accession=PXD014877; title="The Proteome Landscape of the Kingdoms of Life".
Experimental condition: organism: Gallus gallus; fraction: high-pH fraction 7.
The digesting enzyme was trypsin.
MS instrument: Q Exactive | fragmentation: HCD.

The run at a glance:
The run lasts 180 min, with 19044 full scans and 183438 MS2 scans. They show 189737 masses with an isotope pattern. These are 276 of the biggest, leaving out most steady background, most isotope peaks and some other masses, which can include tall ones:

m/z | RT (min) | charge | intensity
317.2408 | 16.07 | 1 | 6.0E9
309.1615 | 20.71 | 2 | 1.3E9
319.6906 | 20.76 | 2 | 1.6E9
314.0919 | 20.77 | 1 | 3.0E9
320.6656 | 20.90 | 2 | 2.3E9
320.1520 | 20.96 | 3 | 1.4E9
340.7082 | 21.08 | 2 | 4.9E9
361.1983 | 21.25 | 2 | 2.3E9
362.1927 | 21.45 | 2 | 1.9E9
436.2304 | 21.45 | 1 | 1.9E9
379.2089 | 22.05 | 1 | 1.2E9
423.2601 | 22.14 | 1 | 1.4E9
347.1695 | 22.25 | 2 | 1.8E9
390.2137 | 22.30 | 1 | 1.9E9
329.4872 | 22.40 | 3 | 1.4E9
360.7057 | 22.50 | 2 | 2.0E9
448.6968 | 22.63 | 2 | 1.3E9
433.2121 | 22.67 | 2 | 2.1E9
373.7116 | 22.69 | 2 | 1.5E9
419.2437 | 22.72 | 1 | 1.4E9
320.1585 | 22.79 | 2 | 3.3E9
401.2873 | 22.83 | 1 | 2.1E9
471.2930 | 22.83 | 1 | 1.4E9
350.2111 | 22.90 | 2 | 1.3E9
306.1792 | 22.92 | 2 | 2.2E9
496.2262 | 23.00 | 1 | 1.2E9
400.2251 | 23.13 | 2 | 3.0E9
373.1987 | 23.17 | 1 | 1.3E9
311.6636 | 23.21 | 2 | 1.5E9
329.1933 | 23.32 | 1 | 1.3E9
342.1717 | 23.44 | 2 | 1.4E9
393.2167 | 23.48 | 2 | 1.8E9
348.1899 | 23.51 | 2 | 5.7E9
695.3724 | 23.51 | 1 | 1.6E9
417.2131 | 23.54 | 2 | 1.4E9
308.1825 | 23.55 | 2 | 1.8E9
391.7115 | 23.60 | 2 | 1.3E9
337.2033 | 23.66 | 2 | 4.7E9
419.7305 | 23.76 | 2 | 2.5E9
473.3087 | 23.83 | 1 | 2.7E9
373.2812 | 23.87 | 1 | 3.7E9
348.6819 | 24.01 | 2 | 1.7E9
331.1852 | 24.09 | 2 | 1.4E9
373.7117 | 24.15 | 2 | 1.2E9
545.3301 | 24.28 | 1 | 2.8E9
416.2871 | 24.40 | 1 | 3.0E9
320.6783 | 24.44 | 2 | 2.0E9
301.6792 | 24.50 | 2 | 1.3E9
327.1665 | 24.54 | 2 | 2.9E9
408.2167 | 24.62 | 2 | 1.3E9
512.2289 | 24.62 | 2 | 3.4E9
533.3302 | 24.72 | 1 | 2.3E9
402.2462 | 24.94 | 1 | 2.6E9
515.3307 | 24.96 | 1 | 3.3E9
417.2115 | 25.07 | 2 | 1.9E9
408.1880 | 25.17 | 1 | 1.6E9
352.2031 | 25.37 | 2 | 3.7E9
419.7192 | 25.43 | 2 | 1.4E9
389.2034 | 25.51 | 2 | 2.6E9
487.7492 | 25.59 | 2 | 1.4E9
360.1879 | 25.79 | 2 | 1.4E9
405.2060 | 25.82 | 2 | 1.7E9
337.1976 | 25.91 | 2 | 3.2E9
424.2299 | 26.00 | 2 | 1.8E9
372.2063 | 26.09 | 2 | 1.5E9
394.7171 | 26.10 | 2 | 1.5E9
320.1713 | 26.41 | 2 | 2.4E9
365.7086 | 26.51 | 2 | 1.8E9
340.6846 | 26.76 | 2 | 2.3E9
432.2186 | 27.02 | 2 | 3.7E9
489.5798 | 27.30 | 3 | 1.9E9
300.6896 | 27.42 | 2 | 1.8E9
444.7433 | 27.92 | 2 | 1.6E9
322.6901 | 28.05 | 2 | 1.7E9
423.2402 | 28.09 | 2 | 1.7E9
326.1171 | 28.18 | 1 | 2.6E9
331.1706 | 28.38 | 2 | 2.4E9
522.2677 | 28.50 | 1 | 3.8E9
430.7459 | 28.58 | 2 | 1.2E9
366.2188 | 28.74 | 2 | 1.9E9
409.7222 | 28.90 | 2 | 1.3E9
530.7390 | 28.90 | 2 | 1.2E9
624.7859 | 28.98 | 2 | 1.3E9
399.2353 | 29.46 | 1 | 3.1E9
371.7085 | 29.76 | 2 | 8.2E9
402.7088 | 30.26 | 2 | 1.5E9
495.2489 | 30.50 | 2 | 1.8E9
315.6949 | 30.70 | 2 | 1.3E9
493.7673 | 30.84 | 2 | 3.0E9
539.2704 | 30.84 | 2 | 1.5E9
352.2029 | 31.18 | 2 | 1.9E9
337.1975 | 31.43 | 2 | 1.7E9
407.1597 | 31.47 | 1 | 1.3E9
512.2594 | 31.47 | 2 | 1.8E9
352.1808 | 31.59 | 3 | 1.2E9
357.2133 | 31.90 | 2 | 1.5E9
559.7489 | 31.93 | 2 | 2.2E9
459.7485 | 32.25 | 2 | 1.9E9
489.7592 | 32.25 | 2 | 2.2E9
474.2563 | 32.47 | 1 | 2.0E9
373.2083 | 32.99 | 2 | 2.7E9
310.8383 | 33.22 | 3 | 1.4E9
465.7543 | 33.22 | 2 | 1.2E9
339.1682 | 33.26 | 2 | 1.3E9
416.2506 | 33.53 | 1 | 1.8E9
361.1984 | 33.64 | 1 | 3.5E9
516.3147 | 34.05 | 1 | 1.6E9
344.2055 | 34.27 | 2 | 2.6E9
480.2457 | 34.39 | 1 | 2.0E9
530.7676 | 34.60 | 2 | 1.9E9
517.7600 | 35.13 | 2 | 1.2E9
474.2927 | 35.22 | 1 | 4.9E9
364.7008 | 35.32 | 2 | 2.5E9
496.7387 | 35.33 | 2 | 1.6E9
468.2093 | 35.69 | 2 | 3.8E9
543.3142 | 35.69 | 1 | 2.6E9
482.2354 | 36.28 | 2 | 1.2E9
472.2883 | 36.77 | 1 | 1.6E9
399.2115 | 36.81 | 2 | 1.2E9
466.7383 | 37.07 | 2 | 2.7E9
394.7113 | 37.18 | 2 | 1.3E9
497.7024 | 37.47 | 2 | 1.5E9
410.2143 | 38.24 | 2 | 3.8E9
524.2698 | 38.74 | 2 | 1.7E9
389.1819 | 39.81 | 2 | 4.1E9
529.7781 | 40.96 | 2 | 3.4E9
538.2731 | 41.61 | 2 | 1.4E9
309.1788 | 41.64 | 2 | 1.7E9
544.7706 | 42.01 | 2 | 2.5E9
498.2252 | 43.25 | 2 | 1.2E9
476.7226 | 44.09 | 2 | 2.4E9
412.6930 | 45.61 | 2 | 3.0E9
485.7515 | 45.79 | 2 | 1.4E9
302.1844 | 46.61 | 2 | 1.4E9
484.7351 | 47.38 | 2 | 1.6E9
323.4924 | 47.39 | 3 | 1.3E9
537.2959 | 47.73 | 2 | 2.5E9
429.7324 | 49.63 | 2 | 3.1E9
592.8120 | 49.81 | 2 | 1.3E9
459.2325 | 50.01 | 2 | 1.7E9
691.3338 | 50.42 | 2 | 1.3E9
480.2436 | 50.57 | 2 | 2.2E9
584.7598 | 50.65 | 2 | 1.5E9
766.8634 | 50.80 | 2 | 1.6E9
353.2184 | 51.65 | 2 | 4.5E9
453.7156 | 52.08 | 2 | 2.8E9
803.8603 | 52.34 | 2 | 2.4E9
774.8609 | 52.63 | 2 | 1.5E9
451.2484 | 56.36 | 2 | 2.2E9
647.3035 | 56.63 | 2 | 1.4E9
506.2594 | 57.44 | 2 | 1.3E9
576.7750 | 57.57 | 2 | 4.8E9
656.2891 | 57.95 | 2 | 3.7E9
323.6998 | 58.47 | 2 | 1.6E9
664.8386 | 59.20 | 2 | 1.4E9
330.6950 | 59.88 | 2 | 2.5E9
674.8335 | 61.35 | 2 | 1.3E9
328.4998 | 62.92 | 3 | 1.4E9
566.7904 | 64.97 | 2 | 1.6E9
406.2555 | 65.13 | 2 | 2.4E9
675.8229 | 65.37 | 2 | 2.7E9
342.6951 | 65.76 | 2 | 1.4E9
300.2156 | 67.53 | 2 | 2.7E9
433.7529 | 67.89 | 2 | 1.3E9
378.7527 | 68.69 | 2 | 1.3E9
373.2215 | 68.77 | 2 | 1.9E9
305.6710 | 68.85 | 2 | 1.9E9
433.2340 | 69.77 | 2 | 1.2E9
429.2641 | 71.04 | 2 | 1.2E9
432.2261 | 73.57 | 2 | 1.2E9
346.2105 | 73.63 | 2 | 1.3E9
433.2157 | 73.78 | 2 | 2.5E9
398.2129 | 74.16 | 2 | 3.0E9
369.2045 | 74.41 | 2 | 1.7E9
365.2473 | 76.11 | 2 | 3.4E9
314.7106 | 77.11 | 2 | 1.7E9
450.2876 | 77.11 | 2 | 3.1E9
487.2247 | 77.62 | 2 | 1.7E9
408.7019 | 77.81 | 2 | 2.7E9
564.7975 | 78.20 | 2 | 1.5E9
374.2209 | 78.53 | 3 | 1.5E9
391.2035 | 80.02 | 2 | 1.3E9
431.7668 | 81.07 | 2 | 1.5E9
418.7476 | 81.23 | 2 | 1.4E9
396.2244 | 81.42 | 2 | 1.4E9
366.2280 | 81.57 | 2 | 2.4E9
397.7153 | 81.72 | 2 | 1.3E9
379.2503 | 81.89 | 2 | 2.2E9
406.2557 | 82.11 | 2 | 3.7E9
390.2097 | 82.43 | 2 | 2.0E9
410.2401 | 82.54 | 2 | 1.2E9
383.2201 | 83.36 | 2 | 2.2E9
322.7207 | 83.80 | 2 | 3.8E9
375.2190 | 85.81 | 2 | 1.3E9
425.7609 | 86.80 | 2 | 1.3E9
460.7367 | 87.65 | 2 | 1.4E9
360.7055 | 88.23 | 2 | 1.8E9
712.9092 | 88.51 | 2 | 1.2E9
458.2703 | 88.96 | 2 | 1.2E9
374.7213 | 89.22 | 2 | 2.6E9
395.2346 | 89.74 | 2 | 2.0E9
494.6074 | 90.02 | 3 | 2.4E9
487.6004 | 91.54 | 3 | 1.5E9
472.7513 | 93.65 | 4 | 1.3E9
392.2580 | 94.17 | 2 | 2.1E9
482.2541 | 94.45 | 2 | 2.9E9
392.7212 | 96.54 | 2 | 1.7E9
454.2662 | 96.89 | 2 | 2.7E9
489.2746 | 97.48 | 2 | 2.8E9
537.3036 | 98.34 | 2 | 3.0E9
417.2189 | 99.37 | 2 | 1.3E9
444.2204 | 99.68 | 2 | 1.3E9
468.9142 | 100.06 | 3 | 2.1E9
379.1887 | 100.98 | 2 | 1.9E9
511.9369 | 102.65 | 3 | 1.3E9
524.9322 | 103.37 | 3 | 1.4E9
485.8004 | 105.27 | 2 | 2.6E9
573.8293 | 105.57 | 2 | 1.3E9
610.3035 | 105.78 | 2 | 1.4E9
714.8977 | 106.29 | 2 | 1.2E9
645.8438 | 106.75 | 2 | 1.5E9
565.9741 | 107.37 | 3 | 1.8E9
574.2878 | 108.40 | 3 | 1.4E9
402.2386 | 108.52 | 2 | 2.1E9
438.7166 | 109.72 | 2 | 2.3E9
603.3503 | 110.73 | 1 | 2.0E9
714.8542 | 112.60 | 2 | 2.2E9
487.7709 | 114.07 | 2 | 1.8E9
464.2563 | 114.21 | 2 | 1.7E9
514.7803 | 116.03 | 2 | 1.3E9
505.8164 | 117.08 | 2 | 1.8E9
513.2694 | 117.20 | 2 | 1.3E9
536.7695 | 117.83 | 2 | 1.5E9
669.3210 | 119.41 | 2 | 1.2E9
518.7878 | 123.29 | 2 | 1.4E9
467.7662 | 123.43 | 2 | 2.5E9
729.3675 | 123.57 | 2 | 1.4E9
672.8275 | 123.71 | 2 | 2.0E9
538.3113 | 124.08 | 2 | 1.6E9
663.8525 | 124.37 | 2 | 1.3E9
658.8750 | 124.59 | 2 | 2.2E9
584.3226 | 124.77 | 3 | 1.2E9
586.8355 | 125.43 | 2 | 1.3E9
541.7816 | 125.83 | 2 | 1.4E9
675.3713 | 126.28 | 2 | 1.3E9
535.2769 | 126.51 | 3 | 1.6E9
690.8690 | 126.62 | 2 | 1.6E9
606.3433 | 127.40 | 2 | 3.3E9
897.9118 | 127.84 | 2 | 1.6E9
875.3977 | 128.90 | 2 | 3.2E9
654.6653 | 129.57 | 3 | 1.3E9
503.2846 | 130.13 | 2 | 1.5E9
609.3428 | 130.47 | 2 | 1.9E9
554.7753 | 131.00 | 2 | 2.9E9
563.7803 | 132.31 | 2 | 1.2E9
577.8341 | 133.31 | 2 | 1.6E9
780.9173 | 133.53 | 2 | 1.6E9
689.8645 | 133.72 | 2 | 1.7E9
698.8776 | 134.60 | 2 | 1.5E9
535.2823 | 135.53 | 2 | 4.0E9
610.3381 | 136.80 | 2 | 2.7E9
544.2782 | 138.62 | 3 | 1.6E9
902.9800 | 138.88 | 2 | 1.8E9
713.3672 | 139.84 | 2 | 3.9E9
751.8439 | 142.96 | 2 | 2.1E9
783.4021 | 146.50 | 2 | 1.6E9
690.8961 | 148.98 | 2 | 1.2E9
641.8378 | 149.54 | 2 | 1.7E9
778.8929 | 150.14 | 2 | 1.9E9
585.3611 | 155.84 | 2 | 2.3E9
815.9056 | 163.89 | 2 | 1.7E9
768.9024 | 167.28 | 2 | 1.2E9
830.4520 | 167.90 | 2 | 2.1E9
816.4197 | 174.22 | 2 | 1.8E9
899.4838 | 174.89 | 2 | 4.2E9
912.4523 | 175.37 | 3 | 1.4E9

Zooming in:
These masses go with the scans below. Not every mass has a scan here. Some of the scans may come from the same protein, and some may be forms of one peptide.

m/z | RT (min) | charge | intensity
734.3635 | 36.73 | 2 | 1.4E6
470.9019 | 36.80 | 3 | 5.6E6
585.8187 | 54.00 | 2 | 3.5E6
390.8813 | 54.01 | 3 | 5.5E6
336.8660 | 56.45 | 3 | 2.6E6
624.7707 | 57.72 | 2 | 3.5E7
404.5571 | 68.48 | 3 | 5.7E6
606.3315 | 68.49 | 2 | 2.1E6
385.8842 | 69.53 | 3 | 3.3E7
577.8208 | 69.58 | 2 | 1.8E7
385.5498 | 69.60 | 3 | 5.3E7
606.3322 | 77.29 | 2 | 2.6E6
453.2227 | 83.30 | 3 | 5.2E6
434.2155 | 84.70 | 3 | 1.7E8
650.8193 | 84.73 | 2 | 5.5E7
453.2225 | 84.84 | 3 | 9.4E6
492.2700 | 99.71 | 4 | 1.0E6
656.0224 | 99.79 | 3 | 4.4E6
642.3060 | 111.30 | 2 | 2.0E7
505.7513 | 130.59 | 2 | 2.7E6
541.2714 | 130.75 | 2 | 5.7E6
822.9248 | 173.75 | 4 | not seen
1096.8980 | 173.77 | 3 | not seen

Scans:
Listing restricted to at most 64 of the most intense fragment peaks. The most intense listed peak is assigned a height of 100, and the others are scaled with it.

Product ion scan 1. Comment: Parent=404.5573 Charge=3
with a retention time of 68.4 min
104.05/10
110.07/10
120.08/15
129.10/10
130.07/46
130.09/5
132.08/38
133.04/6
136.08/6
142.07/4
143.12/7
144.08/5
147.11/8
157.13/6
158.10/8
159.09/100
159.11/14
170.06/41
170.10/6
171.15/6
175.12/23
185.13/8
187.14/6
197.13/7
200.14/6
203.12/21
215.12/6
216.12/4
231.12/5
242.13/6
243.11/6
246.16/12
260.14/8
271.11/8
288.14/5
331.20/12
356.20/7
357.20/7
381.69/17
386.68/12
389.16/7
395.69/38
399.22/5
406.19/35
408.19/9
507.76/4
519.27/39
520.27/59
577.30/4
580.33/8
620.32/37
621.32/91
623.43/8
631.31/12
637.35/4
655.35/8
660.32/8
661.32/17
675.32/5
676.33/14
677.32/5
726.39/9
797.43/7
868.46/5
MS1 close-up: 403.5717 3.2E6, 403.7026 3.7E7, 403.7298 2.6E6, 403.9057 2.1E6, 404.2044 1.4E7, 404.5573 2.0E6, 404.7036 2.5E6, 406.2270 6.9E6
Best hit: MVLAAAGGISH(+57.02)K
Assignment confidence: 35%
From: Cytochrome b-c1 complex subunit 1, mitochondrial (UQCRC1, A0A8V1A3B4), if the peptide is right
Fragment matches: 104.05 -> imm M, 110.07 -> imm H, 129.10 -> y1-H2O, 130.09 -> y1-NH3, 147.11 -> y1, 203.12 -> a2, 231.12 -> b2, 399.22 -> y8 2+, 580.33 -> y5-H2O, 637.35 -> y6-H2O, 655.35 -> y6, 726.39 -> y7, 797.43 -> y8, 868.46 -> y9

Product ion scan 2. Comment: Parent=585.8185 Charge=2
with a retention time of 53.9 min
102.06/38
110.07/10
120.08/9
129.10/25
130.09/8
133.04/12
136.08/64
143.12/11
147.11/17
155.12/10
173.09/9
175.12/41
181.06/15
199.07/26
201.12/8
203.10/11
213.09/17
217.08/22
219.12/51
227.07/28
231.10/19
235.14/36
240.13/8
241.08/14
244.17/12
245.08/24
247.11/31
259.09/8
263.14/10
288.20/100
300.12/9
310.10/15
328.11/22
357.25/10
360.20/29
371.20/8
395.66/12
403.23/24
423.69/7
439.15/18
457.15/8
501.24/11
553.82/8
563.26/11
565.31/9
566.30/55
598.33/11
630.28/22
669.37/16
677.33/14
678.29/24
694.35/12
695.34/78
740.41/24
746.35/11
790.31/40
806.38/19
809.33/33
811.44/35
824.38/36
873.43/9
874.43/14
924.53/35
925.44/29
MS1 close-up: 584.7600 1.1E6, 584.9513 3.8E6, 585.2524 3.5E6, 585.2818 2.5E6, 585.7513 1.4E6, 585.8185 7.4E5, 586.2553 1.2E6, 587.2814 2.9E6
Best hit: M(+15.99)VLAAAGGISHK
Assignment confidence: 99%
From: Cytochrome b-c1 complex subunit 1, mitochondrial (UQCRC1, A0A8V1A3B4)
Fragment matches: 110.07 -> imm H, 129.10 -> y1-H2O, 130.09 -> y1-NH3, 147.11 -> y1, 219.12 -> a2, 247.11 -> b2, 360.20 -> b3, 371.20 -> y3, 553.82 -> prec-CH4SO 2+, 598.33 -> y6, 669.37 -> y7, 740.41 -> y8, 811.44 -> y9, 924.53 -> y10

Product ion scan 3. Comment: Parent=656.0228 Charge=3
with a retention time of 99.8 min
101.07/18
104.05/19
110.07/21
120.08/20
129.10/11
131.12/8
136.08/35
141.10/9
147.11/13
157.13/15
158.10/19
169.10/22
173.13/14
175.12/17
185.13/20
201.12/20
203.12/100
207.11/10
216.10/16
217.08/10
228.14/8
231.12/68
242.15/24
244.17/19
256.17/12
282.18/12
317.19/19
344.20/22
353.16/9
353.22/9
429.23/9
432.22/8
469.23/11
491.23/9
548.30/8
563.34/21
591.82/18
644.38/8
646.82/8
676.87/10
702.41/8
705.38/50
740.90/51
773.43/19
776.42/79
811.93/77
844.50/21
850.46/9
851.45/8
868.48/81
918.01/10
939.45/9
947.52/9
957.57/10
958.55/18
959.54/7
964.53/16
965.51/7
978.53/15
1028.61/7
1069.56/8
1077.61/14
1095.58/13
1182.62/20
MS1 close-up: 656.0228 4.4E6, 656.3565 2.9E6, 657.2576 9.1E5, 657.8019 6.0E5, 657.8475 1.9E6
Best hit: MVLAAAGGISHK(+57.02)ELVDAAR
Assignment confidence: 50%
Could also be: MVLAAAGGISH(+57.02)KELVDAAR, 20%; MVLAAAGGISHKE(+57.02)LVDAAR, 5%
From: Cytochrome b-c1 complex subunit 1, mitochondrial (UQCRC1, A0A8V1A3B4), if the peptide is right
Fragment matches (best match): 104.05 -> imm M, 110.07 -> imm H, 157.13 -> internal LA-CO, 173.13 -> internal IS-CO, 175.12 -> y1, 185.13 -> internal LA, 201.12 -> internal IS, 203.12 -> a2, 228.14 -> internal GGI, 231.12 -> b2, 256.17 -> internal LAA, 317.19 -> y3, 344.20 -> b3, 432.22 -> y4, 548.30 -> y9 2+, 591.82 -> y10 2+, 644.38 -> y6, 676.87 -> y12 2+, 705.38 -> y13 2+, 740.90 -> y14 2+, 776.42 -> y15 2+, 811.93 -> y16 2+, 868.48 -> y17 2+, 918.01 -> y18 2+, 1095.58 -> y9, 1182.62 -> y10

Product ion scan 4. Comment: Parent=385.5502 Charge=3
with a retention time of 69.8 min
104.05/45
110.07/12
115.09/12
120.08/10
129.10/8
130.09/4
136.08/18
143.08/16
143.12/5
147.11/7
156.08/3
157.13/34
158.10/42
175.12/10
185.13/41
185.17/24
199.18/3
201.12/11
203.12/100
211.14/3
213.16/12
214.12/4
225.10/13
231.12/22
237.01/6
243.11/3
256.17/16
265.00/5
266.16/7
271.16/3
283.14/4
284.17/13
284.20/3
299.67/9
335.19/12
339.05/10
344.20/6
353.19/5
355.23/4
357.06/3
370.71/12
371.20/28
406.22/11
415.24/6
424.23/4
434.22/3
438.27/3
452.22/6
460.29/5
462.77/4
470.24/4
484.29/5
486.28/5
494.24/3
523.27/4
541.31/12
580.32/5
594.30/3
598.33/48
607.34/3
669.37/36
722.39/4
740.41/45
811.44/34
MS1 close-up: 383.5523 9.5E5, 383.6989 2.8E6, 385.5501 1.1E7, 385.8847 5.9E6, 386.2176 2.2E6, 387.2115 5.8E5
Relative to scan 2, this peptide measures about 15.99 Da lighter. Recurring here: scan 2's y1, y3, y6, y7, y8 and y9. Moved by the same mass: that scan's b2 to 231.12, b3 to 344.20.
Best hit: MVLAAAGGISHK
Assignment confidence: 99%
From: Cytochrome b-c1 complex subunit 1, mitochondrial (UQCRC1, A0A8V1A3B4)
Fragment matches: 104.05 -> imm M, 110.07 -> imm H, 115.09 -> internal AA-CO, 129.10 -> y1-H2O, 130.09 -> y1-NH3, 143.08 -> internal AA, 147.11 -> y1, 157.13 -> internal LA-CO, 185.13 -> internal LA, 185.17 -> internal VL-CO, 201.12 -> internal IS, 203.12 -> a2, 213.16 -> internal VL, 214.12 -> internal AAA, 225.10 -> internal SH, 231.12 -> b2, 256.17 -> internal LAA, 266.16 -> y2-H2O, 271.16 -> y5 2+, 284.17 -> y2, 284.20 -> internal VLA, 299.67 -> y6 2+, 335.19 -> y7 2+, 344.20 -> b3, 353.19 -> y3-H2O, 355.23 -> internal VLAA, 370.71 -> y8 2+, 371.20 -> y3, 406.22 -> y9 2+, 415.24 -> b4, 462.77 -> y10 2+, 484.29 -> y4, 486.28 -> b5, 541.31 -> y5, 580.32 -> y6-H2O, 598.33 -> y6, 669.37 -> y7, 722.39 -> y8-H2O, 740.41 -> y8, 811.44 -> y9

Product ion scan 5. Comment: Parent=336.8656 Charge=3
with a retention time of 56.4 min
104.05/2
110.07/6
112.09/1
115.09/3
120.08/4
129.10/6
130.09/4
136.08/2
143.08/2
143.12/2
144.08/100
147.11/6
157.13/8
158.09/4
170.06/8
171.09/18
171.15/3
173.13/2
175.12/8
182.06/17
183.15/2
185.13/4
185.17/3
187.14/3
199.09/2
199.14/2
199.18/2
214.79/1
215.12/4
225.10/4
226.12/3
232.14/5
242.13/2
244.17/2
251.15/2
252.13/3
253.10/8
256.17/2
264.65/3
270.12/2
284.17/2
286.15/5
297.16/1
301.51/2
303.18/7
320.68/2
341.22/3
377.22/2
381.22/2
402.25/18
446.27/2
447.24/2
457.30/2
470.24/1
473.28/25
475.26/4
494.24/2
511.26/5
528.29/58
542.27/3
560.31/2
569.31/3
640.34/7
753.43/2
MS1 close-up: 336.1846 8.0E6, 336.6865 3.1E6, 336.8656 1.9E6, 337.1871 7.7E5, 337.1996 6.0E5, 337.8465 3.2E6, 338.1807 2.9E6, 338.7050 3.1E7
Best hit: LAALAVE(+57.02)HK
Assignment confidence: 30%
Could also be: LAALAVEH(+57.02)K, 5%
From: Cytochrome b-c1 complex subunit 1, mitochondrial (UQCRC1, A0A8V1A3B4), if the peptide is right
Fragment matches (best match): 110.07 -> imm H, 129.10 -> y1-H2O, 130.09 -> y1-NH3, 147.11 -> y1, 157.13 -> a2, 185.13 -> b2, 256.17 -> b3, 284.17 -> y2, 320.68 -> y5 2+, 377.22 -> y6 2+, 470.24 -> y3, 569.31 -> y4, 640.34 -> y5, 753.43 -> y6

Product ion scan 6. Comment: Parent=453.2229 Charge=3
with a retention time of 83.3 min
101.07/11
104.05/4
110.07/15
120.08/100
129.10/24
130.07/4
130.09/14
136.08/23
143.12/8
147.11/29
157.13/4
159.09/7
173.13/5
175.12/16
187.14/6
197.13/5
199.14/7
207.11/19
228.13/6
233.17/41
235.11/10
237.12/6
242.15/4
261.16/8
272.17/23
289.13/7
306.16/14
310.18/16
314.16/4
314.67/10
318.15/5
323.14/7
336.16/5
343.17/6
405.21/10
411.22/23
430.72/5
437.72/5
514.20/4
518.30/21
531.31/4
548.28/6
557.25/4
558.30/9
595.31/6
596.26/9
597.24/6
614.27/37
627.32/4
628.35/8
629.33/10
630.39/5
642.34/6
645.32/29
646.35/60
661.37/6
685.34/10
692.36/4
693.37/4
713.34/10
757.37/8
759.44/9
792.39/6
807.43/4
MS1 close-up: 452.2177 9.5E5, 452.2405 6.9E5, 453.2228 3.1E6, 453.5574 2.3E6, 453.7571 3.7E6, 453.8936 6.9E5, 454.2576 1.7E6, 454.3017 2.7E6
Best hit: (+57.02)-QHFSGVSFTYK
Assignment confidence: 60%
Could also be: QH(+57.02)FSGVSFTYK, 15%
From: Cytochrome b-c1 complex subunit 1, mitochondrial (UQCRC1, A0A8V1A3B4), if the peptide is right
Fragment matches (best match): 101.07 -> imm Q, 110.07 -> imm H, 120.08 -> imm F, 129.10 -> y1-H2O, 130.09 -> y1-NH3, 136.08 -> imm Y, 147.11 -> y1, 207.11 -> internal FS-CO, 235.11 -> internal FS, 310.18 -> y2, 314.16 -> y5-H2O 2+, 318.15 -> internal SFT-H2O, 323.14 -> b2, 336.16 -> internal SFT, 411.22 -> y3, 557.25 -> b4, 558.30 -> y4, 596.26 -> b5-H2O, 597.24 -> b5-NH3, 614.27 -> b5, 627.32 -> y5-H2O, 645.32 -> y5, 685.34 -> a6, 713.34 -> b6

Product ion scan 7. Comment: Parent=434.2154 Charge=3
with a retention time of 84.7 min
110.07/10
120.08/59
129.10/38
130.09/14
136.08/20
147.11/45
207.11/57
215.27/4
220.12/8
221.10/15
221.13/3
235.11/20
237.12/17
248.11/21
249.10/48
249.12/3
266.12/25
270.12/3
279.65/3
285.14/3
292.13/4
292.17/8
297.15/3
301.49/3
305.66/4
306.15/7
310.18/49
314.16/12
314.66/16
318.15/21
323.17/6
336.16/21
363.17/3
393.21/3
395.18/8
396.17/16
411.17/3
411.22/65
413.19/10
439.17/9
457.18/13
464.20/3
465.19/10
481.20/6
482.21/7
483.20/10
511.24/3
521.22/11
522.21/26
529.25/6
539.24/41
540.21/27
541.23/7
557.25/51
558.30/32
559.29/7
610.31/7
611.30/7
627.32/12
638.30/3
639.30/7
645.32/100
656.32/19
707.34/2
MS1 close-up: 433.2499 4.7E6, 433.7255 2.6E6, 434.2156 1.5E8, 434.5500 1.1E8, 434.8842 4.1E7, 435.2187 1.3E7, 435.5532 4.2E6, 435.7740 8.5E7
Best hit: QHFSGVSFTYK
Assignment confidence: 99%
From: Cytochrome b-c1 complex subunit 1, mitochondrial (UQCRC1, A0A8V1A3B4)
Fragment matches: 110.07 -> imm H, 120.08 -> imm F, 129.10 -> y1-H2O, 130.09 -> y1-NH3, 136.08 -> imm Y, 147.11 -> y1, 207.11 -> internal FS-CO, 235.11 -> internal FS, 248.11 -> b2-H2O, 249.10 -> b2-NH3, 249.12 -> internal FT, 266.12 -> b2, 270.12 -> b5-H2O 2+, 279.65 -> y4 2+, 285.14 -> internal HF, 292.13 -> internal FSG, 292.17 -> y2-H2O, 310.18 -> y2, 314.16 -> y5-H2O 2+, 318.15 -> internal SFT-H2O, 323.17 -> y5 2+, 336.16 -> internal SFT, 363.17 -> b7-H2O 2+, 393.21 -> y3-H2O, 395.18 -> b3-H2O, 396.17 -> b3-NH3, 411.22 -> y3, 413.19 -> b3, 482.21 -> b4-H2O, 483.20 -> b4-NH3, 539.24 -> b5-H2O, 557.25 -> b5, 627.32 -> y5-H2O, 638.30 -> b6-H2O, 645.32 -> y5, 656.32 -> b6

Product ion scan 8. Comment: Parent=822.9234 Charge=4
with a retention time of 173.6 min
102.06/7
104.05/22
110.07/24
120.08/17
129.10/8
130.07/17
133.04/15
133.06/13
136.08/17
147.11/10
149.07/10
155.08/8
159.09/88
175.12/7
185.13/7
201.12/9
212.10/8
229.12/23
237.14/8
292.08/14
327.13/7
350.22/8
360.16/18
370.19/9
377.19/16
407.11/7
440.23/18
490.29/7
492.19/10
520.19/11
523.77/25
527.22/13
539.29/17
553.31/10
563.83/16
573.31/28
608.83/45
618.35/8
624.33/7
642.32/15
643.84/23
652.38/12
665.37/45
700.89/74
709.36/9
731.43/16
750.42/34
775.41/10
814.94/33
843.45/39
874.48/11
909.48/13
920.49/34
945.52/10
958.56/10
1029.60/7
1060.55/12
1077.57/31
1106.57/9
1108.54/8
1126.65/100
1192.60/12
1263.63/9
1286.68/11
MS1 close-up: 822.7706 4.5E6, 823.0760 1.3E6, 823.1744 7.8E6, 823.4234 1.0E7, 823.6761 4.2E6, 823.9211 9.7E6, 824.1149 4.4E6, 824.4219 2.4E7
Best hit: ARDDALPVAHVALAVEGPGWADPDNVVLHVAN
Assignment confidence: 99%
From: Cytochrome b-c1 complex subunit 1, mitochondrial (UQCRC1, A0A8V1A3B4)
Fragment matches: 102.06 -> imm E, 110.07 -> imm H, 133.06 -> y1, 155.08 -> internal GP, 159.09 -> imm W, 185.13 -> internal AL, 201.12 -> internal VE-CO, 212.10 -> y4-NH3 2+, 229.12 -> internal VE, 237.14 -> internal HV, 327.13 -> internal PDN, 350.22 -> internal VLH, 370.19 -> b7 2+, 440.23 -> y4, 523.77 -> b10 2+, 527.22 -> internal PGWAD, 539.29 -> y10 2+, 553.31 -> y5, 573.31 -> b11 2+, 608.83 -> b12 2+, 642.32 -> b6, 652.38 -> y6, 665.37 -> b13 2+, 700.89 -> b14 2+, 750.42 -> b15 2+, 814.94 -> b16 2+, 843.45 -> b17 2+, 909.48 -> b9, 920.49 -> b19 2+, 1060.55 -> y10-NH3, 1077.57 -> y10, 1106.57 -> b22 2+, 1192.60 -> y11, 1263.63 -> y12

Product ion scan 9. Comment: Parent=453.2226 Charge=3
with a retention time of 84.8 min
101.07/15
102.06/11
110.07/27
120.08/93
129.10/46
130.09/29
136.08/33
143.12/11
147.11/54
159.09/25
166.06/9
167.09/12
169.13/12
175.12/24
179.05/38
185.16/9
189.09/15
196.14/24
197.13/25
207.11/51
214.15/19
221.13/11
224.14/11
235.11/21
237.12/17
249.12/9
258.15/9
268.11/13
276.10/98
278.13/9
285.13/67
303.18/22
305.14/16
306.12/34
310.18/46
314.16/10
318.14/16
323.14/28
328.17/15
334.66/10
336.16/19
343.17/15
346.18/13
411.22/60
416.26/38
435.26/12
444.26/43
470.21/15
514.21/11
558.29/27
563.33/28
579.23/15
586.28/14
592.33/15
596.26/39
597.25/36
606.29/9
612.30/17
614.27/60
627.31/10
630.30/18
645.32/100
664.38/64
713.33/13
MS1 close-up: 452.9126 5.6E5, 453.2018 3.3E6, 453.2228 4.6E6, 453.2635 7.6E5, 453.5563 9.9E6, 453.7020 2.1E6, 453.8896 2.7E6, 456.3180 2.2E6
Best hit: (+57.02)-QHFSGVSFTYK
Assignment confidence: 45%
Could also be: QH(+57.02)FSGVSFTYK, 30%
From: Cytochrome b-c1 complex subunit 1, mitochondrial (UQCRC1, A0A8V1A3B4), if the peptide is right
Fragment matches (best match): 101.07 -> imm Q, 110.07 -> imm H, 120.08 -> imm F, 129.10 -> y1-H2O, 130.09 -> y1-NH3, 136.08 -> imm Y, 147.11 -> y1, 207.11 -> internal FS-CO, 221.13 -> internal FT-CO, 235.11 -> internal FS, 249.12 -> internal FT, 285.13 -> internal HF, 305.14 -> b2-H2O, 306.12 -> b2-NH3, 310.18 -> y2, 314.16 -> y5-H2O 2+, 318.14 -> internal SFT-H2O, 323.14 -> b2, 336.16 -> internal SFT, 411.22 -> y3, 470.21 -> b3, 558.29 -> y4, 586.28 -> a5, 596.26 -> b5-H2O, 597.25 -> b5-NH3, 614.27 -> b5, 627.31 -> y5-H2O, 645.32 -> y5, 713.33 -> b6

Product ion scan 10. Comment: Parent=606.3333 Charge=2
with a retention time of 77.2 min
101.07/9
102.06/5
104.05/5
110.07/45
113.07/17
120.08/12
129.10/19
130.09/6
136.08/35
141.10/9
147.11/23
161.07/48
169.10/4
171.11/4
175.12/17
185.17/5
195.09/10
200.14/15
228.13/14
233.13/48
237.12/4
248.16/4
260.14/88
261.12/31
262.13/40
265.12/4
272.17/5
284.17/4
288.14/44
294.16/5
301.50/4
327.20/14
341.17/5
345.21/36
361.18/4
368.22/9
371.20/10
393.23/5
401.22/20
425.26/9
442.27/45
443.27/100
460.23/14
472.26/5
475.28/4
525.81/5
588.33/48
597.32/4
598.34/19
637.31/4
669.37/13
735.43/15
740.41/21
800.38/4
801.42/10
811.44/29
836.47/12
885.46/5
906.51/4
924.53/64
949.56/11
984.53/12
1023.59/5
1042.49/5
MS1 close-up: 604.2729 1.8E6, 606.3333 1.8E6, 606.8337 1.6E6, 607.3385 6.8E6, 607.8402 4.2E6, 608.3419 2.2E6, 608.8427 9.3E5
Relative to scan 4, the neutral mass is about 57.02 Da heavier. The peaks in common include that scan's y1, y2, y3, y7, y8 and y9. Moved by the same mass: that scan's b2 to 288.14, b3 to 401.22, b4 to 472.26.
Best hit: M(+57.02)VLAAAGGISHK
Assignment confidence: 60%
Could also be: (+57.02)-MVLAAAGGISHK, 25%
From: Cytochrome b-c1 complex subunit 1, mitochondrial (UQCRC1, A0A8V1A3B4)
Fragment matches (best match): 104.05 -> imm M, 110.07 -> imm H, 129.10 -> y1-H2O, 130.09 -> y1-NH3, 147.11 -> y1, 161.07 -> a1, 228.13 -> internal GGI, 260.14 -> a2, 284.17 -> y2, 288.14 -> b2, 327.20 -> internal LAAA, 371.20 -> y3, 401.22 -> b3, 472.26 -> b4, 669.37 -> y7, 740.41 -> y8, 811.44 -> y9, 906.51 -> y10-H2O, 924.53 -> y10, 1023.59 -> y11

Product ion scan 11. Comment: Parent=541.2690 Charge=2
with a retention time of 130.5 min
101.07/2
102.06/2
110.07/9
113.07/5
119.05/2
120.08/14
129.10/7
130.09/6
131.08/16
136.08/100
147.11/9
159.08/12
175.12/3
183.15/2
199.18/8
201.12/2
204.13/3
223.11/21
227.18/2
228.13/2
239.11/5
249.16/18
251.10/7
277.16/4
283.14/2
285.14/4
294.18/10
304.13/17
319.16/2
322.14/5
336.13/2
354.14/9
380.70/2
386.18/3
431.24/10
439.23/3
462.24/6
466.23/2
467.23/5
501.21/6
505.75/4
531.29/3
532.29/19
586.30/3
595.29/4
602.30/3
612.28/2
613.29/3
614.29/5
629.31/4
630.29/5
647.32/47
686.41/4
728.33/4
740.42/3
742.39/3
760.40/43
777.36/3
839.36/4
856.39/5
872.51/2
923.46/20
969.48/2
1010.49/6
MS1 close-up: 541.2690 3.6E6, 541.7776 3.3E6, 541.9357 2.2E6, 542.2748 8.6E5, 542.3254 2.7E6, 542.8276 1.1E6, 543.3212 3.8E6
Best hit: ASYIDTHFK
Assignment confidence: 99%
From: Cytochrome b-c1 complex subunit 1, mitochondrial (UQCRC1, A0A8V1A3B4)
Fragment matches: 110.07 -> imm H, 120.08 -> imm F, 129.10 -> y1-H2O, 130.09 -> y1-NH3, 131.08 -> a2, 136.08 -> imm Y, 147.11 -> y1, 159.08 -> b2, 223.11 -> internal SY-CO, 239.11 -> internal TH, 251.10 -> internal SY, 277.16 -> y2-NH3, 285.14 -> internal HF, 294.18 -> y2, 304.13 -> b3-H2O, 322.14 -> b3, 336.13 -> internal DTH-H2O, 354.14 -> internal DTH, 380.70 -> y6 2+, 386.18 -> internal THF, 431.24 -> y3, 462.24 -> y7 2+, 467.23 -> internal IDTH, 501.21 -> internal DTHF, 505.75 -> y8 2+, 532.29 -> y4, 629.31 -> y5-H2O, 630.29 -> y5-NH3, 647.32 -> y5, 742.39 -> y6-H2O, 760.40 -> y6, 923.46 -> y7, 1010.49 -> y8

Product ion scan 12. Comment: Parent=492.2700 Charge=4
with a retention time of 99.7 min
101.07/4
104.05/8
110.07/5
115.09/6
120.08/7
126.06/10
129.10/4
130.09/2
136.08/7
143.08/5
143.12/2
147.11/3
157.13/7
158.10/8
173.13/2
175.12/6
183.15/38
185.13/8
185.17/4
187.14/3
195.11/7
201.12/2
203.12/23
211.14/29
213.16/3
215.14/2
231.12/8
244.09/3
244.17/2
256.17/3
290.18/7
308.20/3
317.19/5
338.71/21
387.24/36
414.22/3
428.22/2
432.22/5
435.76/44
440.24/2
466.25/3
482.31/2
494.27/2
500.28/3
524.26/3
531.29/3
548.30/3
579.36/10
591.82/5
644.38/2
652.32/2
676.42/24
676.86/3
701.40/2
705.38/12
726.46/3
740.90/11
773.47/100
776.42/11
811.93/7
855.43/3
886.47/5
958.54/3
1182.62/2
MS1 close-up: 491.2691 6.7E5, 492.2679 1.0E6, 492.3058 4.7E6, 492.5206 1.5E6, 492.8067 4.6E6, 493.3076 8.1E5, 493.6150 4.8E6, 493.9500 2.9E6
Against scan 4, the neutral mass is about 811.42 Da heavier. The peaks in common include scan 4's b2. Moved by the same mass, divided by the ion's charge: scan 4's y1 to 958.54 (y8 here), y3 to 1182.62 (y10 here), y6 2+ to 705.38 (y13 2+ here), y7 2+ to 740.90 (y14 2+ here), y8 2+ to 776.42 (y15 2+ here).
Best hit: MVLAAAGGISHK(+57.02)ELVDAAR
Assignment confidence: 65%
Could also be: MVLAAAGGISHKE(+57.02)LVDAAR, 5%
From: Cytochrome b-c1 complex subunit 1, mitochondrial (UQCRC1, A0A8V1A3B4), if the peptide is right
Fragment matches (best match): 104.05 -> imm M, 110.07 -> imm H, 175.12 -> y1, 203.12 -> a2, 231.12 -> b2, 256.17 -> internal LAA, 317.19 -> y3, 432.22 -> y4, 494.27 -> y14 3+, 531.29 -> y5, 548.30 -> y9 2+, 591.82 -> y10 2+, 644.38 -> y6, 705.38 -> y13 2+, 740.90 -> y14 2+, 776.42 -> y15 2+, 811.93 -> y16 2+, 958.54 -> y8, 1182.62 -> y10

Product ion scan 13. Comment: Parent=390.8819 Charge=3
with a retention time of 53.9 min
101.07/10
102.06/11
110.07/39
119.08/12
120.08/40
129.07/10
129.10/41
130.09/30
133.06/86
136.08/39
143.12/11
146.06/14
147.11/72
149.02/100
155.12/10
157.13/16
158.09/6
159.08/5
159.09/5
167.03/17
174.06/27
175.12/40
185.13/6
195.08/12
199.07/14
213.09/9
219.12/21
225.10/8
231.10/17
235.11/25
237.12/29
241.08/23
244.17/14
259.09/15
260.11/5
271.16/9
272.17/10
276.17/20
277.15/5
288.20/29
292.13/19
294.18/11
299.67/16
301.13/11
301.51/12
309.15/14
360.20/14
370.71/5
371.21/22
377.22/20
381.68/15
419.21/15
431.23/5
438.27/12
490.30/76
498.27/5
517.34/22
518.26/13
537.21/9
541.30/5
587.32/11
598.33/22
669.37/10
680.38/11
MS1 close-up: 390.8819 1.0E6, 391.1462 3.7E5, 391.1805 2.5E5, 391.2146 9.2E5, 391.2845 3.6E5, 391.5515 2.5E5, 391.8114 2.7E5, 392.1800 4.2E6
Same neutral mass as scan 2, at another charge and at about the same time. Recurring here: scan 2's b3, y1, y3, y6 and y7.
Best hit: M(+15.99)VLAAAGGISHK
Assignment confidence: 99%
From: Cytochrome b-c1 complex subunit 1, mitochondrial (UQCRC1, A0A8V1A3B4)
Fragment matches: 110.07 -> imm H, 129.10 -> y1-H2O, 130.09 -> y1-NH3, 147.11 -> y1, 219.12 -> a2, 271.16 -> y5 2+, 299.67 -> y6 2+, 360.20 -> b3, 370.71 -> y8 2+, 371.21 -> y3, 431.23 -> b4, 438.27 -> b5-CH4SO, 541.30 -> y5, 598.33 -> y6, 669.37 -> y7

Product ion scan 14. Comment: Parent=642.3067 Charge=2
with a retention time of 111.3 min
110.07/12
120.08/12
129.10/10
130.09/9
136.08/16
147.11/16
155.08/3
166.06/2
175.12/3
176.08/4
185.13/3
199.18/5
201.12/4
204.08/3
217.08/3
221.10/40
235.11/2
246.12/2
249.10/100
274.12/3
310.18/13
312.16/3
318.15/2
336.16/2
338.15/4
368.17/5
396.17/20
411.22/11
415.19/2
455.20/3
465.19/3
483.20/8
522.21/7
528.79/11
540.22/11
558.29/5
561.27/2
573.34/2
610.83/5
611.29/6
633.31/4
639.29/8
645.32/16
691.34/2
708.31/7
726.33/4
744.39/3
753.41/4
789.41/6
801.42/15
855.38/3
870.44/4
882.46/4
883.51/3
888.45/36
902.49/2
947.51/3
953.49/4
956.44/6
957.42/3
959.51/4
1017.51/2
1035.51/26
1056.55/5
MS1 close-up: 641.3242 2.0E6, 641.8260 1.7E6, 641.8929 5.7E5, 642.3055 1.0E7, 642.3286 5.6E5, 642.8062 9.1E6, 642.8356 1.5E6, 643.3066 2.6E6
Compared with scan 7, this peptide measures about 17.03 Da lighter. Shared peaks include scan 7's y1, y2, y3 and y5. Shifted by that mass: that scan's b2 to 249.10, b3 to 396.17, b5 to 540.22, b6 to 639.29.
Best hit: (-17.03)-QHFSGVSFTYK
Assignment confidence: 99%
From: Cytochrome b-c1 complex subunit 1, mitochondrial (UQCRC1, A0A8V1A3B4)
Fragment matches: 110.07 -> imm H, 120.08 -> imm F, 129.10 -> y1-H2O, 130.09 -> y1-NH3, 136.08 -> imm Y, 147.11 -> y1, 221.10 -> a2, 235.11 -> internal FS, 249.10 -> b2, 310.18 -> y2, 318.15 -> internal SFT-H2O, 336.16 -> internal SFT, 368.17 -> a3, 396.17 -> b3, 411.22 -> y3, 455.20 -> a4, 465.19 -> b4-H2O, 483.20 -> b4, 522.21 -> b5-H2O, 540.22 -> b5, 558.29 -> y4, 611.29 -> a6, 633.31 -> prec-H2O 2+, 639.29 -> b6, 645.32 -> y5, 708.31 -> b7-H2O, 744.39 -> y6, 801.42 -> y7, 855.38 -> b8-H2O, 870.44 -> y8-H2O, 888.45 -> y8, 1017.51 -> y9-H2O, 1035.51 -> y9
Another precursor seems to contribute: DIPGLTDTTVPR (2+), giving 175.12 -> y1, 573.34 -> y5, 789.41 -> y7, 902.49 -> y8, 959.51 -> y9

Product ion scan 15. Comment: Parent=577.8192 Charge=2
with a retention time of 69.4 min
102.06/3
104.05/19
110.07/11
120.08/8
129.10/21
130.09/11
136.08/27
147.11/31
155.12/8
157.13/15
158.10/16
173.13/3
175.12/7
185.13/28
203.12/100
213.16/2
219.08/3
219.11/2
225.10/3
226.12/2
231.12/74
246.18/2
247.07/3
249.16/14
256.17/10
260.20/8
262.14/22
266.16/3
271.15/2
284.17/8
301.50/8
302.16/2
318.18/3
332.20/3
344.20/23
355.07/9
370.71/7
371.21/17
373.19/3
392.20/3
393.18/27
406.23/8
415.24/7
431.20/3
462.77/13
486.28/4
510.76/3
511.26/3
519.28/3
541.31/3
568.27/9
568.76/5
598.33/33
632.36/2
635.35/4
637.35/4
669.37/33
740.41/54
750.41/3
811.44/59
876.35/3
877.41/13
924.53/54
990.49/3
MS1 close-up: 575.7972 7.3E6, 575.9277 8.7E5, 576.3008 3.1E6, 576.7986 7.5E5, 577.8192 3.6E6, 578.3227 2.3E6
The same neutral mass as scan 4, in a different charge state and at about the same time. The peaks in common include scan 4's y5, y6, y7, y8, y8 2+, y9, y9 2+ and y10 2+.
Best hit: MVLAAAGGISHK
Assignment confidence: 99%
From: Cytochrome b-c1 complex subunit 1, mitochondrial (UQCRC1, A0A8V1A3B4)
Fragment matches: 104.05 -> imm M, 110.07 -> imm H, 129.10 -> y1-H2O, 130.09 -> y1-NH3, 147.11 -> y1, 157.13 -> internal LA-CO, 185.13 -> internal LA, 203.12 -> a2, 213.16 -> internal VL, 225.10 -> internal SH, 231.12 -> b2, 256.17 -> internal LAA, 266.16 -> y2-H2O, 284.17 -> y2, 344.20 -> b3, 370.71 -> y8 2+, 371.21 -> y3, 406.23 -> y9 2+, 415.24 -> b4, 462.77 -> y10 2+, 486.28 -> b5, 541.31 -> y5, 598.33 -> y6, 669.37 -> y7, 740.41 -> y8, 811.44 -> y9, 924.53 -> y10

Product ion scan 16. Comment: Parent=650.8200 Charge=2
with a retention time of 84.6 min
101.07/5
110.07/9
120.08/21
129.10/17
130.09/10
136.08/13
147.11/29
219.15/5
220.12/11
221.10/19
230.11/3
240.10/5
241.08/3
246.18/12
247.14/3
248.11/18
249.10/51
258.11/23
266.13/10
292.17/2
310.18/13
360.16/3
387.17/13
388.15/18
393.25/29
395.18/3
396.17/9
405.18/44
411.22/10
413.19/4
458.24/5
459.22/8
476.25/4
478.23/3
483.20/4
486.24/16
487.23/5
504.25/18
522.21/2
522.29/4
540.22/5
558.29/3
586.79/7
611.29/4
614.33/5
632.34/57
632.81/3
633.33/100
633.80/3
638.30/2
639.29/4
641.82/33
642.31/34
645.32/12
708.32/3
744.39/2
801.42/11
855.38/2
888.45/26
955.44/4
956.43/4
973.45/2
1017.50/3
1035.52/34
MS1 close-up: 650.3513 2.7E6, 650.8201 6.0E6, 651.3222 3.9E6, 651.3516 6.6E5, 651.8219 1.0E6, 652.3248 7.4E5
The same neutral mass as scan 7, in a different charge state and at about the same time. The peaks in common include that scan's b2, b3, y1, y2, y3 and y5.
Best hit: QHFSGVSFTYK
Assignment confidence: 99%
From: Cytochrome b-c1 complex subunit 1, mitochondrial (UQCRC1, A0A8V1A3B4)
Fragment matches: 101.07 -> a1, 110.07 -> imm H, 120.08 -> imm F, 129.10 -> y1-H2O, 130.09 -> y1-NH3, 136.08 -> imm Y, 147.11 -> y1, 248.11 -> b2-H2O, 249.10 -> b2-NH3, 266.13 -> b2, 292.17 -> y2-H2O, 310.18 -> y2, 395.18 -> b3-H2O, 396.17 -> b3-NH3, 411.22 -> y3, 413.19 -> b3, 483.20 -> b4-NH3, 487.23 -> b9-H2O 2+, 540.22 -> b5-NH3, 558.29 -> y4, 586.79 -> y10 2+, 638.30 -> b6-H2O, 639.29 -> b6-NH3, 641.82 -> prec-H2O 2+, 642.31 -> prec-NH3 2+, 645.32 -> y5, 744.39 -> y6, 801.42 -> y7, 888.45 -> y8, 973.45 -> b9-H2O, 1017.50 -> y9-H2O, 1035.52 -> y9

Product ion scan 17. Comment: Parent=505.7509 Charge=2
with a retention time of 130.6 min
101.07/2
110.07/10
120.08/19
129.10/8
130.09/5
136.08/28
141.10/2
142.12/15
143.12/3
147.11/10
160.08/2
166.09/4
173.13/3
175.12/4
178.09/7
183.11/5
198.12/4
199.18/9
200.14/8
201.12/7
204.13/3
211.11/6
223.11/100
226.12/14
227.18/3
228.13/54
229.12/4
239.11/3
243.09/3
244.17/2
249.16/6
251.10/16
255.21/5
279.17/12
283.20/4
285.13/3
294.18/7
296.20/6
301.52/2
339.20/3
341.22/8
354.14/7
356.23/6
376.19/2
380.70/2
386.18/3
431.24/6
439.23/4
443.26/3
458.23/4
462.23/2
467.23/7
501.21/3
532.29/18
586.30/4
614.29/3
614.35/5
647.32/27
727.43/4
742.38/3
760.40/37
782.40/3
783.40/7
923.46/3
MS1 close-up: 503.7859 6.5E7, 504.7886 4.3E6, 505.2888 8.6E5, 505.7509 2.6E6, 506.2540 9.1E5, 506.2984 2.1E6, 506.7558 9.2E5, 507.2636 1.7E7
Compared with scan 11, the neutral mass is about 71.04 Da lighter. Recurring here: that scan's y2, y3, y4, y5, y6, y6 2+, y7 and y7 2+. Shifted by that mass: scan 11's b3 to 251.10 (b2 here).
Best hit: SYIDTHFK
Assignment confidence: 99%
From: Cytochrome b-c1 complex subunit 1, mitochondrial (UQCRC1, A0A8V1A3B4)
Fragment matches: 110.07 -> imm H, 120.08 -> imm F, 129.10 -> y1-H2O, 130.09 -> y1-NH3, 136.08 -> imm Y, 147.11 -> y1, 201.12 -> internal ID-CO, 223.11 -> a2, 229.12 -> internal ID, 239.11 -> internal TH, 251.10 -> b2, 285.13 -> internal HF, 294.18 -> y2, 354.14 -> internal DTH, 380.70 -> y6 2+, 386.18 -> internal THF, 431.24 -> y3, 462.23 -> y7 2+, 467.23 -> internal IDTH, 501.21 -> internal DTHF, 532.29 -> y4, 647.32 -> y5, 742.38 -> y6-H2O, 760.40 -> y6, 923.46 -> y7

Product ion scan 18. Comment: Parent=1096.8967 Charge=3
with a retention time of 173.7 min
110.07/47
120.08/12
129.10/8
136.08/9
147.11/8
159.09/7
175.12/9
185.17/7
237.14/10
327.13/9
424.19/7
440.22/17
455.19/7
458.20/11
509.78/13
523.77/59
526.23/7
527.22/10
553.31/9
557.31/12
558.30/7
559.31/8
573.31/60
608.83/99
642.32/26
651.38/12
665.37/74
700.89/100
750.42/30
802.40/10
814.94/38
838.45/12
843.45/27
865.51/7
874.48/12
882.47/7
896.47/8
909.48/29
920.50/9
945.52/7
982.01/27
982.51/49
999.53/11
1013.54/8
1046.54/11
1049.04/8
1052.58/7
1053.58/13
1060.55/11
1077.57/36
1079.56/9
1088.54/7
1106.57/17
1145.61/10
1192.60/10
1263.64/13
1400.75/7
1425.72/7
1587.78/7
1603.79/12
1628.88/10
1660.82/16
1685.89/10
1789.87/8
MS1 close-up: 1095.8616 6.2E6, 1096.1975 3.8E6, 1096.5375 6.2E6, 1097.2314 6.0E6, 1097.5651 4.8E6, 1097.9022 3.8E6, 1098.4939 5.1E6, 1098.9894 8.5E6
The same neutral mass as scan 8, in a different charge state and at about the same time. Shared peaks include that scan's b17 2+, b19 2+, b22 2+, y4, y5, y10, y11 and y12.
Best hit: ARDDALPVAHVALAVEGPGWADPDNVVLHVAN
Assignment confidence: 99%
From: Cytochrome b-c1 complex subunit 1, mitochondrial (UQCRC1, A0A8V1A3B4)
Fragment matches: 110.07 -> imm H, 159.09 -> imm W, 237.14 -> internal HV, 327.13 -> internal PDN, 440.22 -> y4, 458.20 -> b4, 523.77 -> b10 2+, 527.22 -> internal PGWAD, 553.31 -> y5, 573.31 -> b11 2+, 608.83 -> b12 2+, 642.32 -> b6, 665.37 -> b13 2+, 700.89 -> b14 2+, 750.42 -> b15 2+, 802.40 -> y15 2+, 814.94 -> b16 2+, 838.45 -> b8, 843.45 -> b17 2+, 909.48 -> b9, 920.50 -> b19 2+, 1013.54 -> b20 2+, 1046.54 -> b10, 1049.04 -> b21 2+, 1060.55 -> y10-NH3, 1077.57 -> y10, 1106.57 -> b22 2+, 1145.61 -> b11, 1192.60 -> y11, 1263.64 -> y12, 1603.79 -> y15, 1628.88 -> b16, 1660.82 -> y16, 1685.89 -> b17, 1789.87 -> y17

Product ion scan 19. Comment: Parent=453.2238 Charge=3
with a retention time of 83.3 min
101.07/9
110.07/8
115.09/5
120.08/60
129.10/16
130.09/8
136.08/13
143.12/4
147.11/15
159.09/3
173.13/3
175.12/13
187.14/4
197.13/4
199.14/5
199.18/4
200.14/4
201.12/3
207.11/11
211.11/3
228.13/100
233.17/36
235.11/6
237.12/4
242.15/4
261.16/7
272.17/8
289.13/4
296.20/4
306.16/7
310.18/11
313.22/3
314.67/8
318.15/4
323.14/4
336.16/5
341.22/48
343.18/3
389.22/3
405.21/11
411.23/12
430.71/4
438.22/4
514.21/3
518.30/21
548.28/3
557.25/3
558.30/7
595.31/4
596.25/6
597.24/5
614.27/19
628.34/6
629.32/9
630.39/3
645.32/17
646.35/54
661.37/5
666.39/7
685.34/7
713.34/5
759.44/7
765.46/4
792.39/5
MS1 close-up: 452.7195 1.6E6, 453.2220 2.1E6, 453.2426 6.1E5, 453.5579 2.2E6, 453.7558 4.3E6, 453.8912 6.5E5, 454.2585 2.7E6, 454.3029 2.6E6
Best hit: (+57.02)-QHFSGVSFTYK
Assignment confidence: 40%
Could also be: QH(+57.02)FSGVSFTYK, 35%
From: Cytochrome b-c1 complex subunit 1, mitochondrial (UQCRC1, A0A8V1A3B4), if the peptide is right
Fragment matches (best match): 101.07 -> imm Q, 110.07 -> imm H, 120.08 -> imm F, 129.10 -> y1-H2O, 130.09 -> y1-NH3, 136.08 -> imm Y, 147.11 -> y1, 310.18 -> y2, 318.15 -> internal SFT-H2O, 336.16 -> internal SFT, 411.23 -> y3, 557.25 -> b4, 558.30 -> y4, 596.25 -> b5-H2O, 597.24 -> b5-NH3, 614.27 -> b5, 645.32 -> y5, 685.34 -> a6, 713.34 -> b6

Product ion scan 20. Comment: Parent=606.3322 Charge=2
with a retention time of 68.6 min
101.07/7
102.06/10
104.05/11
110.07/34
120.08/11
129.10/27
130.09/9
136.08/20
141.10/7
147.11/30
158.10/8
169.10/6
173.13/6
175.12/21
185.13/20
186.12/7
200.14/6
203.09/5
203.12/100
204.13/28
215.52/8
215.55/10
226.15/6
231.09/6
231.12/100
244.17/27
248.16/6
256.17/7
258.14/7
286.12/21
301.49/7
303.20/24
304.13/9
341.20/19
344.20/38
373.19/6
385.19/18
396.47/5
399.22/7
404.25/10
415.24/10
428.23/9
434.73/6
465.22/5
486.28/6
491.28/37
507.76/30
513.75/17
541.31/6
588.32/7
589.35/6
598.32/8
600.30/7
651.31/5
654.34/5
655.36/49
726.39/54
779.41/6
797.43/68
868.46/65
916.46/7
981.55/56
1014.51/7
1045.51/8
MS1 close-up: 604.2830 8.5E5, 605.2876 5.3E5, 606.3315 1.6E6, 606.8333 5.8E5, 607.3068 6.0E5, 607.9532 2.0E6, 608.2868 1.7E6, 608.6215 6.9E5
Relative to scan 4, this peptide measures about 57.02 Da heavier. Recurring here: scan 4's b2, b3, b4, b5 and y1. Shifted by that mass: scan 4's y2 to 341.20, y3 to 428.23, y4 to 541.31, y6 to 655.36, y7 to 726.39.
Best hit: MVLAAAGGISH(+57.02)K
Assignment confidence: 75%
From: Cytochrome b-c1 complex subunit 1, mitochondrial (UQCRC1, A0A8V1A3B4), if the peptide is right
Fragment matches: 104.05 -> imm M, 110.07 -> imm H, 129.10 -> y1-H2O, 130.09 -> y1-NH3, 147.11 -> y1, 185.13 -> internal LA, 203.12 -> a2, 231.12 -> b2, 256.17 -> internal LAA, 258.14 -> internal GIS, 341.20 -> y2, 344.20 -> b3, 399.22 -> y8 2+, 415.24 -> b4, 428.23 -> y3, 434.73 -> y9 2+, 486.28 -> b5, 491.28 -> y10 2+, 541.31 -> y4, 655.36 -> y6, 726.39 -> y7, 779.41 -> y8-H2O, 797.43 -> y8, 868.46 -> y9, 981.55 -> y10

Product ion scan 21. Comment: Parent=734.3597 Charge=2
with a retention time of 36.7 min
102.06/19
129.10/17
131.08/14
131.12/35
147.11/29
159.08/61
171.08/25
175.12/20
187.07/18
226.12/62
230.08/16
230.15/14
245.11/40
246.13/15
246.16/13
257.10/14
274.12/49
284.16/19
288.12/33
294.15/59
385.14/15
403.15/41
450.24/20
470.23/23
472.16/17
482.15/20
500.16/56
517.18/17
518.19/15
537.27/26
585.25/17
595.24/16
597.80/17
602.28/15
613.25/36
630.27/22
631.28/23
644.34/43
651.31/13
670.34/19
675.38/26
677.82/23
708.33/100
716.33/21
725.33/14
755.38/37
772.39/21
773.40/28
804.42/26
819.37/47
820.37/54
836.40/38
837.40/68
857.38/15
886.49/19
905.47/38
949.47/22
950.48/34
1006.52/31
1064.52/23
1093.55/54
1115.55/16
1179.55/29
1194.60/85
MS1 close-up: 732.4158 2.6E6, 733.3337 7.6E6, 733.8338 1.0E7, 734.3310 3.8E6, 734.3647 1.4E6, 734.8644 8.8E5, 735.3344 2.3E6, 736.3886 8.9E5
Best hit: LC(+57.02)TSTTESEVK(+57.02)R
Assignment confidence: 65%
Could also be: LC(+57.02)TSTTESE(+57.02)VKR, 5%
From: Cytochrome b-c1 complex subunit 1, mitochondrial (UQCRC1, A0A8V1A3B4), if the peptide is right
Fragment matches (best match): 102.06 -> imm E, 175.12 -> y1, 246.13 -> a2, 274.12 -> b2, 597.80 -> y10 2+, 675.38 -> y5, 677.82 -> y11 2+, 804.42 -> y6, 905.47 -> y7, 1006.52 -> y8, 1093.55 -> y9, 1194.60 -> y10

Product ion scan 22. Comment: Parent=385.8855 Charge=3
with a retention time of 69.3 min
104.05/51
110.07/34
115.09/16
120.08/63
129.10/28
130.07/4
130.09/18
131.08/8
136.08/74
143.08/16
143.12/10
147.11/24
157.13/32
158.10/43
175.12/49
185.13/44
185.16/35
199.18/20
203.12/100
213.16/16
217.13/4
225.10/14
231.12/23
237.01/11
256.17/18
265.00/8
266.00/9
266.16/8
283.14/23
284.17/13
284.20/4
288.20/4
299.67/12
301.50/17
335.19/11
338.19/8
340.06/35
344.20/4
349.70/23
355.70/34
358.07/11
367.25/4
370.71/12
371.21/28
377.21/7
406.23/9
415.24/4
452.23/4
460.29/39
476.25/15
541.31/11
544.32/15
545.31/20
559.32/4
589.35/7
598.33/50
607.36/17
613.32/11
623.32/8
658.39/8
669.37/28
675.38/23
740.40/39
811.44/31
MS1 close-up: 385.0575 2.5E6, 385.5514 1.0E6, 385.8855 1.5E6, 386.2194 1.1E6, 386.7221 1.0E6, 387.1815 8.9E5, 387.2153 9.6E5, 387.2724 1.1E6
Best hit: MVLAAAGGISHK selected as M+1
Assignment confidence: 99%
From: Cytochrome b-c1 complex subunit 1, mitochondrial (UQCRC1, A0A8V1A3B4)
Fragment matches: 104.05 -> imm M, 110.07 -> imm H, 129.10 -> y1-H2O, 130.09 -> y1-NH3, 147.11 -> y1, 203.12 -> a2, 231.12 -> b2, 256.17 -> internal LAA, 266.16 -> y2-H2O, 284.17 -> y2, 299.67 -> y6 2+, 335.19 -> y7 2+, 344.20 -> b3, 370.71 -> y8 2+, 371.21 -> y3, 406.23 -> y9 2+, 415.24 -> b4, 541.31 -> y5, 598.33 -> y6, 669.37 -> y7, 740.40 -> y8, 811.44 -> y9

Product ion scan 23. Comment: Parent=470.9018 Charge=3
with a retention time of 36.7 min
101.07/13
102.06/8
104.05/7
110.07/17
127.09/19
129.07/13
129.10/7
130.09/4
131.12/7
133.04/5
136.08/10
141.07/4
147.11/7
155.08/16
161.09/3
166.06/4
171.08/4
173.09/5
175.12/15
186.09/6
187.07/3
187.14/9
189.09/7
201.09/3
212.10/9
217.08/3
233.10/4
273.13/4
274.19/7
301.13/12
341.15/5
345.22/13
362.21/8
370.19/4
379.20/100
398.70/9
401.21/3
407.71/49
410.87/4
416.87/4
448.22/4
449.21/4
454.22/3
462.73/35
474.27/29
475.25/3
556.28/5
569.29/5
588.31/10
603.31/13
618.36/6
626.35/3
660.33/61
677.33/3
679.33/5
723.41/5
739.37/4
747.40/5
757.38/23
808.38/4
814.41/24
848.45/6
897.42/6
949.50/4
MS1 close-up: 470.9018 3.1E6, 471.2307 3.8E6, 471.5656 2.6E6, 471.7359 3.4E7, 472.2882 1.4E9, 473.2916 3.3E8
Best hit: LC(+57.02)TSTTESEVKR
Assignment confidence: 90%
From: Cytochrome b-c1 complex subunit 1, mitochondrial (UQCRC1, A0A8V1A3B4)
Fragment matches: 102.06 -> imm E, 133.04 -> imm C(cam), 175.12 -> y1, 475.25 -> y8 2+, 569.29 -> y10 2+, 618.36 -> y5, 747.40 -> y6, 848.45 -> y7, 949.50 -> y8

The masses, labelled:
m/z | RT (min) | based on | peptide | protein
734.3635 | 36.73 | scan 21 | LC(+57.02)TSTTESEVK(+57.02)R (uncertain) | UQCRC1, if the peptide is right
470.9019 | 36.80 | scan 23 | LC(+57.02)TSTTESEVKR | UQCRC1
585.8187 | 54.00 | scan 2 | M(+15.99)VLAAAGGISHK | UQCRC1
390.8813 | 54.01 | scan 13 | M(+15.99)VLAAAGGISHK | UQCRC1
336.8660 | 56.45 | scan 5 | LAALAVE(+57.02)HK (only a guess) | UQCRC1, if the peptide is right
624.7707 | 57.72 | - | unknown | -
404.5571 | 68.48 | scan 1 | MVLAAAGGISH(+57.02)K (only a guess) | UQCRC1, if the peptide is right
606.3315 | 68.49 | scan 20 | MVLAAAGGISH(+57.02)K (uncertain) | UQCRC1, if the peptide is right
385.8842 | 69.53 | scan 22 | MVLAAAGGISHK selected as M+1 | UQCRC1
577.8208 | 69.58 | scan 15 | MVLAAAGGISHK | UQCRC1
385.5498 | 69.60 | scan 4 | MVLAAAGGISHK | UQCRC1
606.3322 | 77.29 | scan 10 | M(+57.02)VLAAAGGISHK (site uncertain) | UQCRC1
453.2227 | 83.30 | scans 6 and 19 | (+57.02)-QHFSGVSFTYK (uncertain) | UQCRC1, if the peptide is right
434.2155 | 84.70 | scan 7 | QHFSGVSFTYK | UQCRC1
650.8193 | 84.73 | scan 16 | QHFSGVSFTYK | UQCRC1
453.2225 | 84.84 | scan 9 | (+57.02)-QHFSGVSFTYK (only a guess) | UQCRC1, if the peptide is right
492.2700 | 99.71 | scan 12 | MVLAAAGGISHK(+57.02)ELVDAAR (uncertain) | UQCRC1, if the peptide is right
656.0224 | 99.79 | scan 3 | MVLAAAGGISHK(+57.02)ELVDAAR (only a guess) | UQCRC1, if the peptide is right
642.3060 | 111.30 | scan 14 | (-17.03)-QHFSGVSFTYK | UQCRC1
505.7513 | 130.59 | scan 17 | SYIDTHFK | UQCRC1
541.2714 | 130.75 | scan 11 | ASYIDTHFK | UQCRC1
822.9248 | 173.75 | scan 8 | ARDDALPVAHVALAVEGPGWADPDNVVLHVAN | UQCRC1
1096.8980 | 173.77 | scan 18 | ARDDALPVAHVALAVEGPGWADPDNVVLHVAN | UQCRC1

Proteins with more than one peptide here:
- Scans 2, 4, 7, 8, 10, 11, 13, 14, 15, 16, 17, 18, 22 and 23: 6 peptides of Cytochrome b-c1 complex subunit 1, mitochondrial (UQCRC1, A0A8V1A3B4). These scans cover residues 244-252, 256-267, 275-285, 304-335 and 406-417 of its 507 residues. Scans 1, 3, 5, 6, 9, 12, 19, 20 and 21 may belong here too.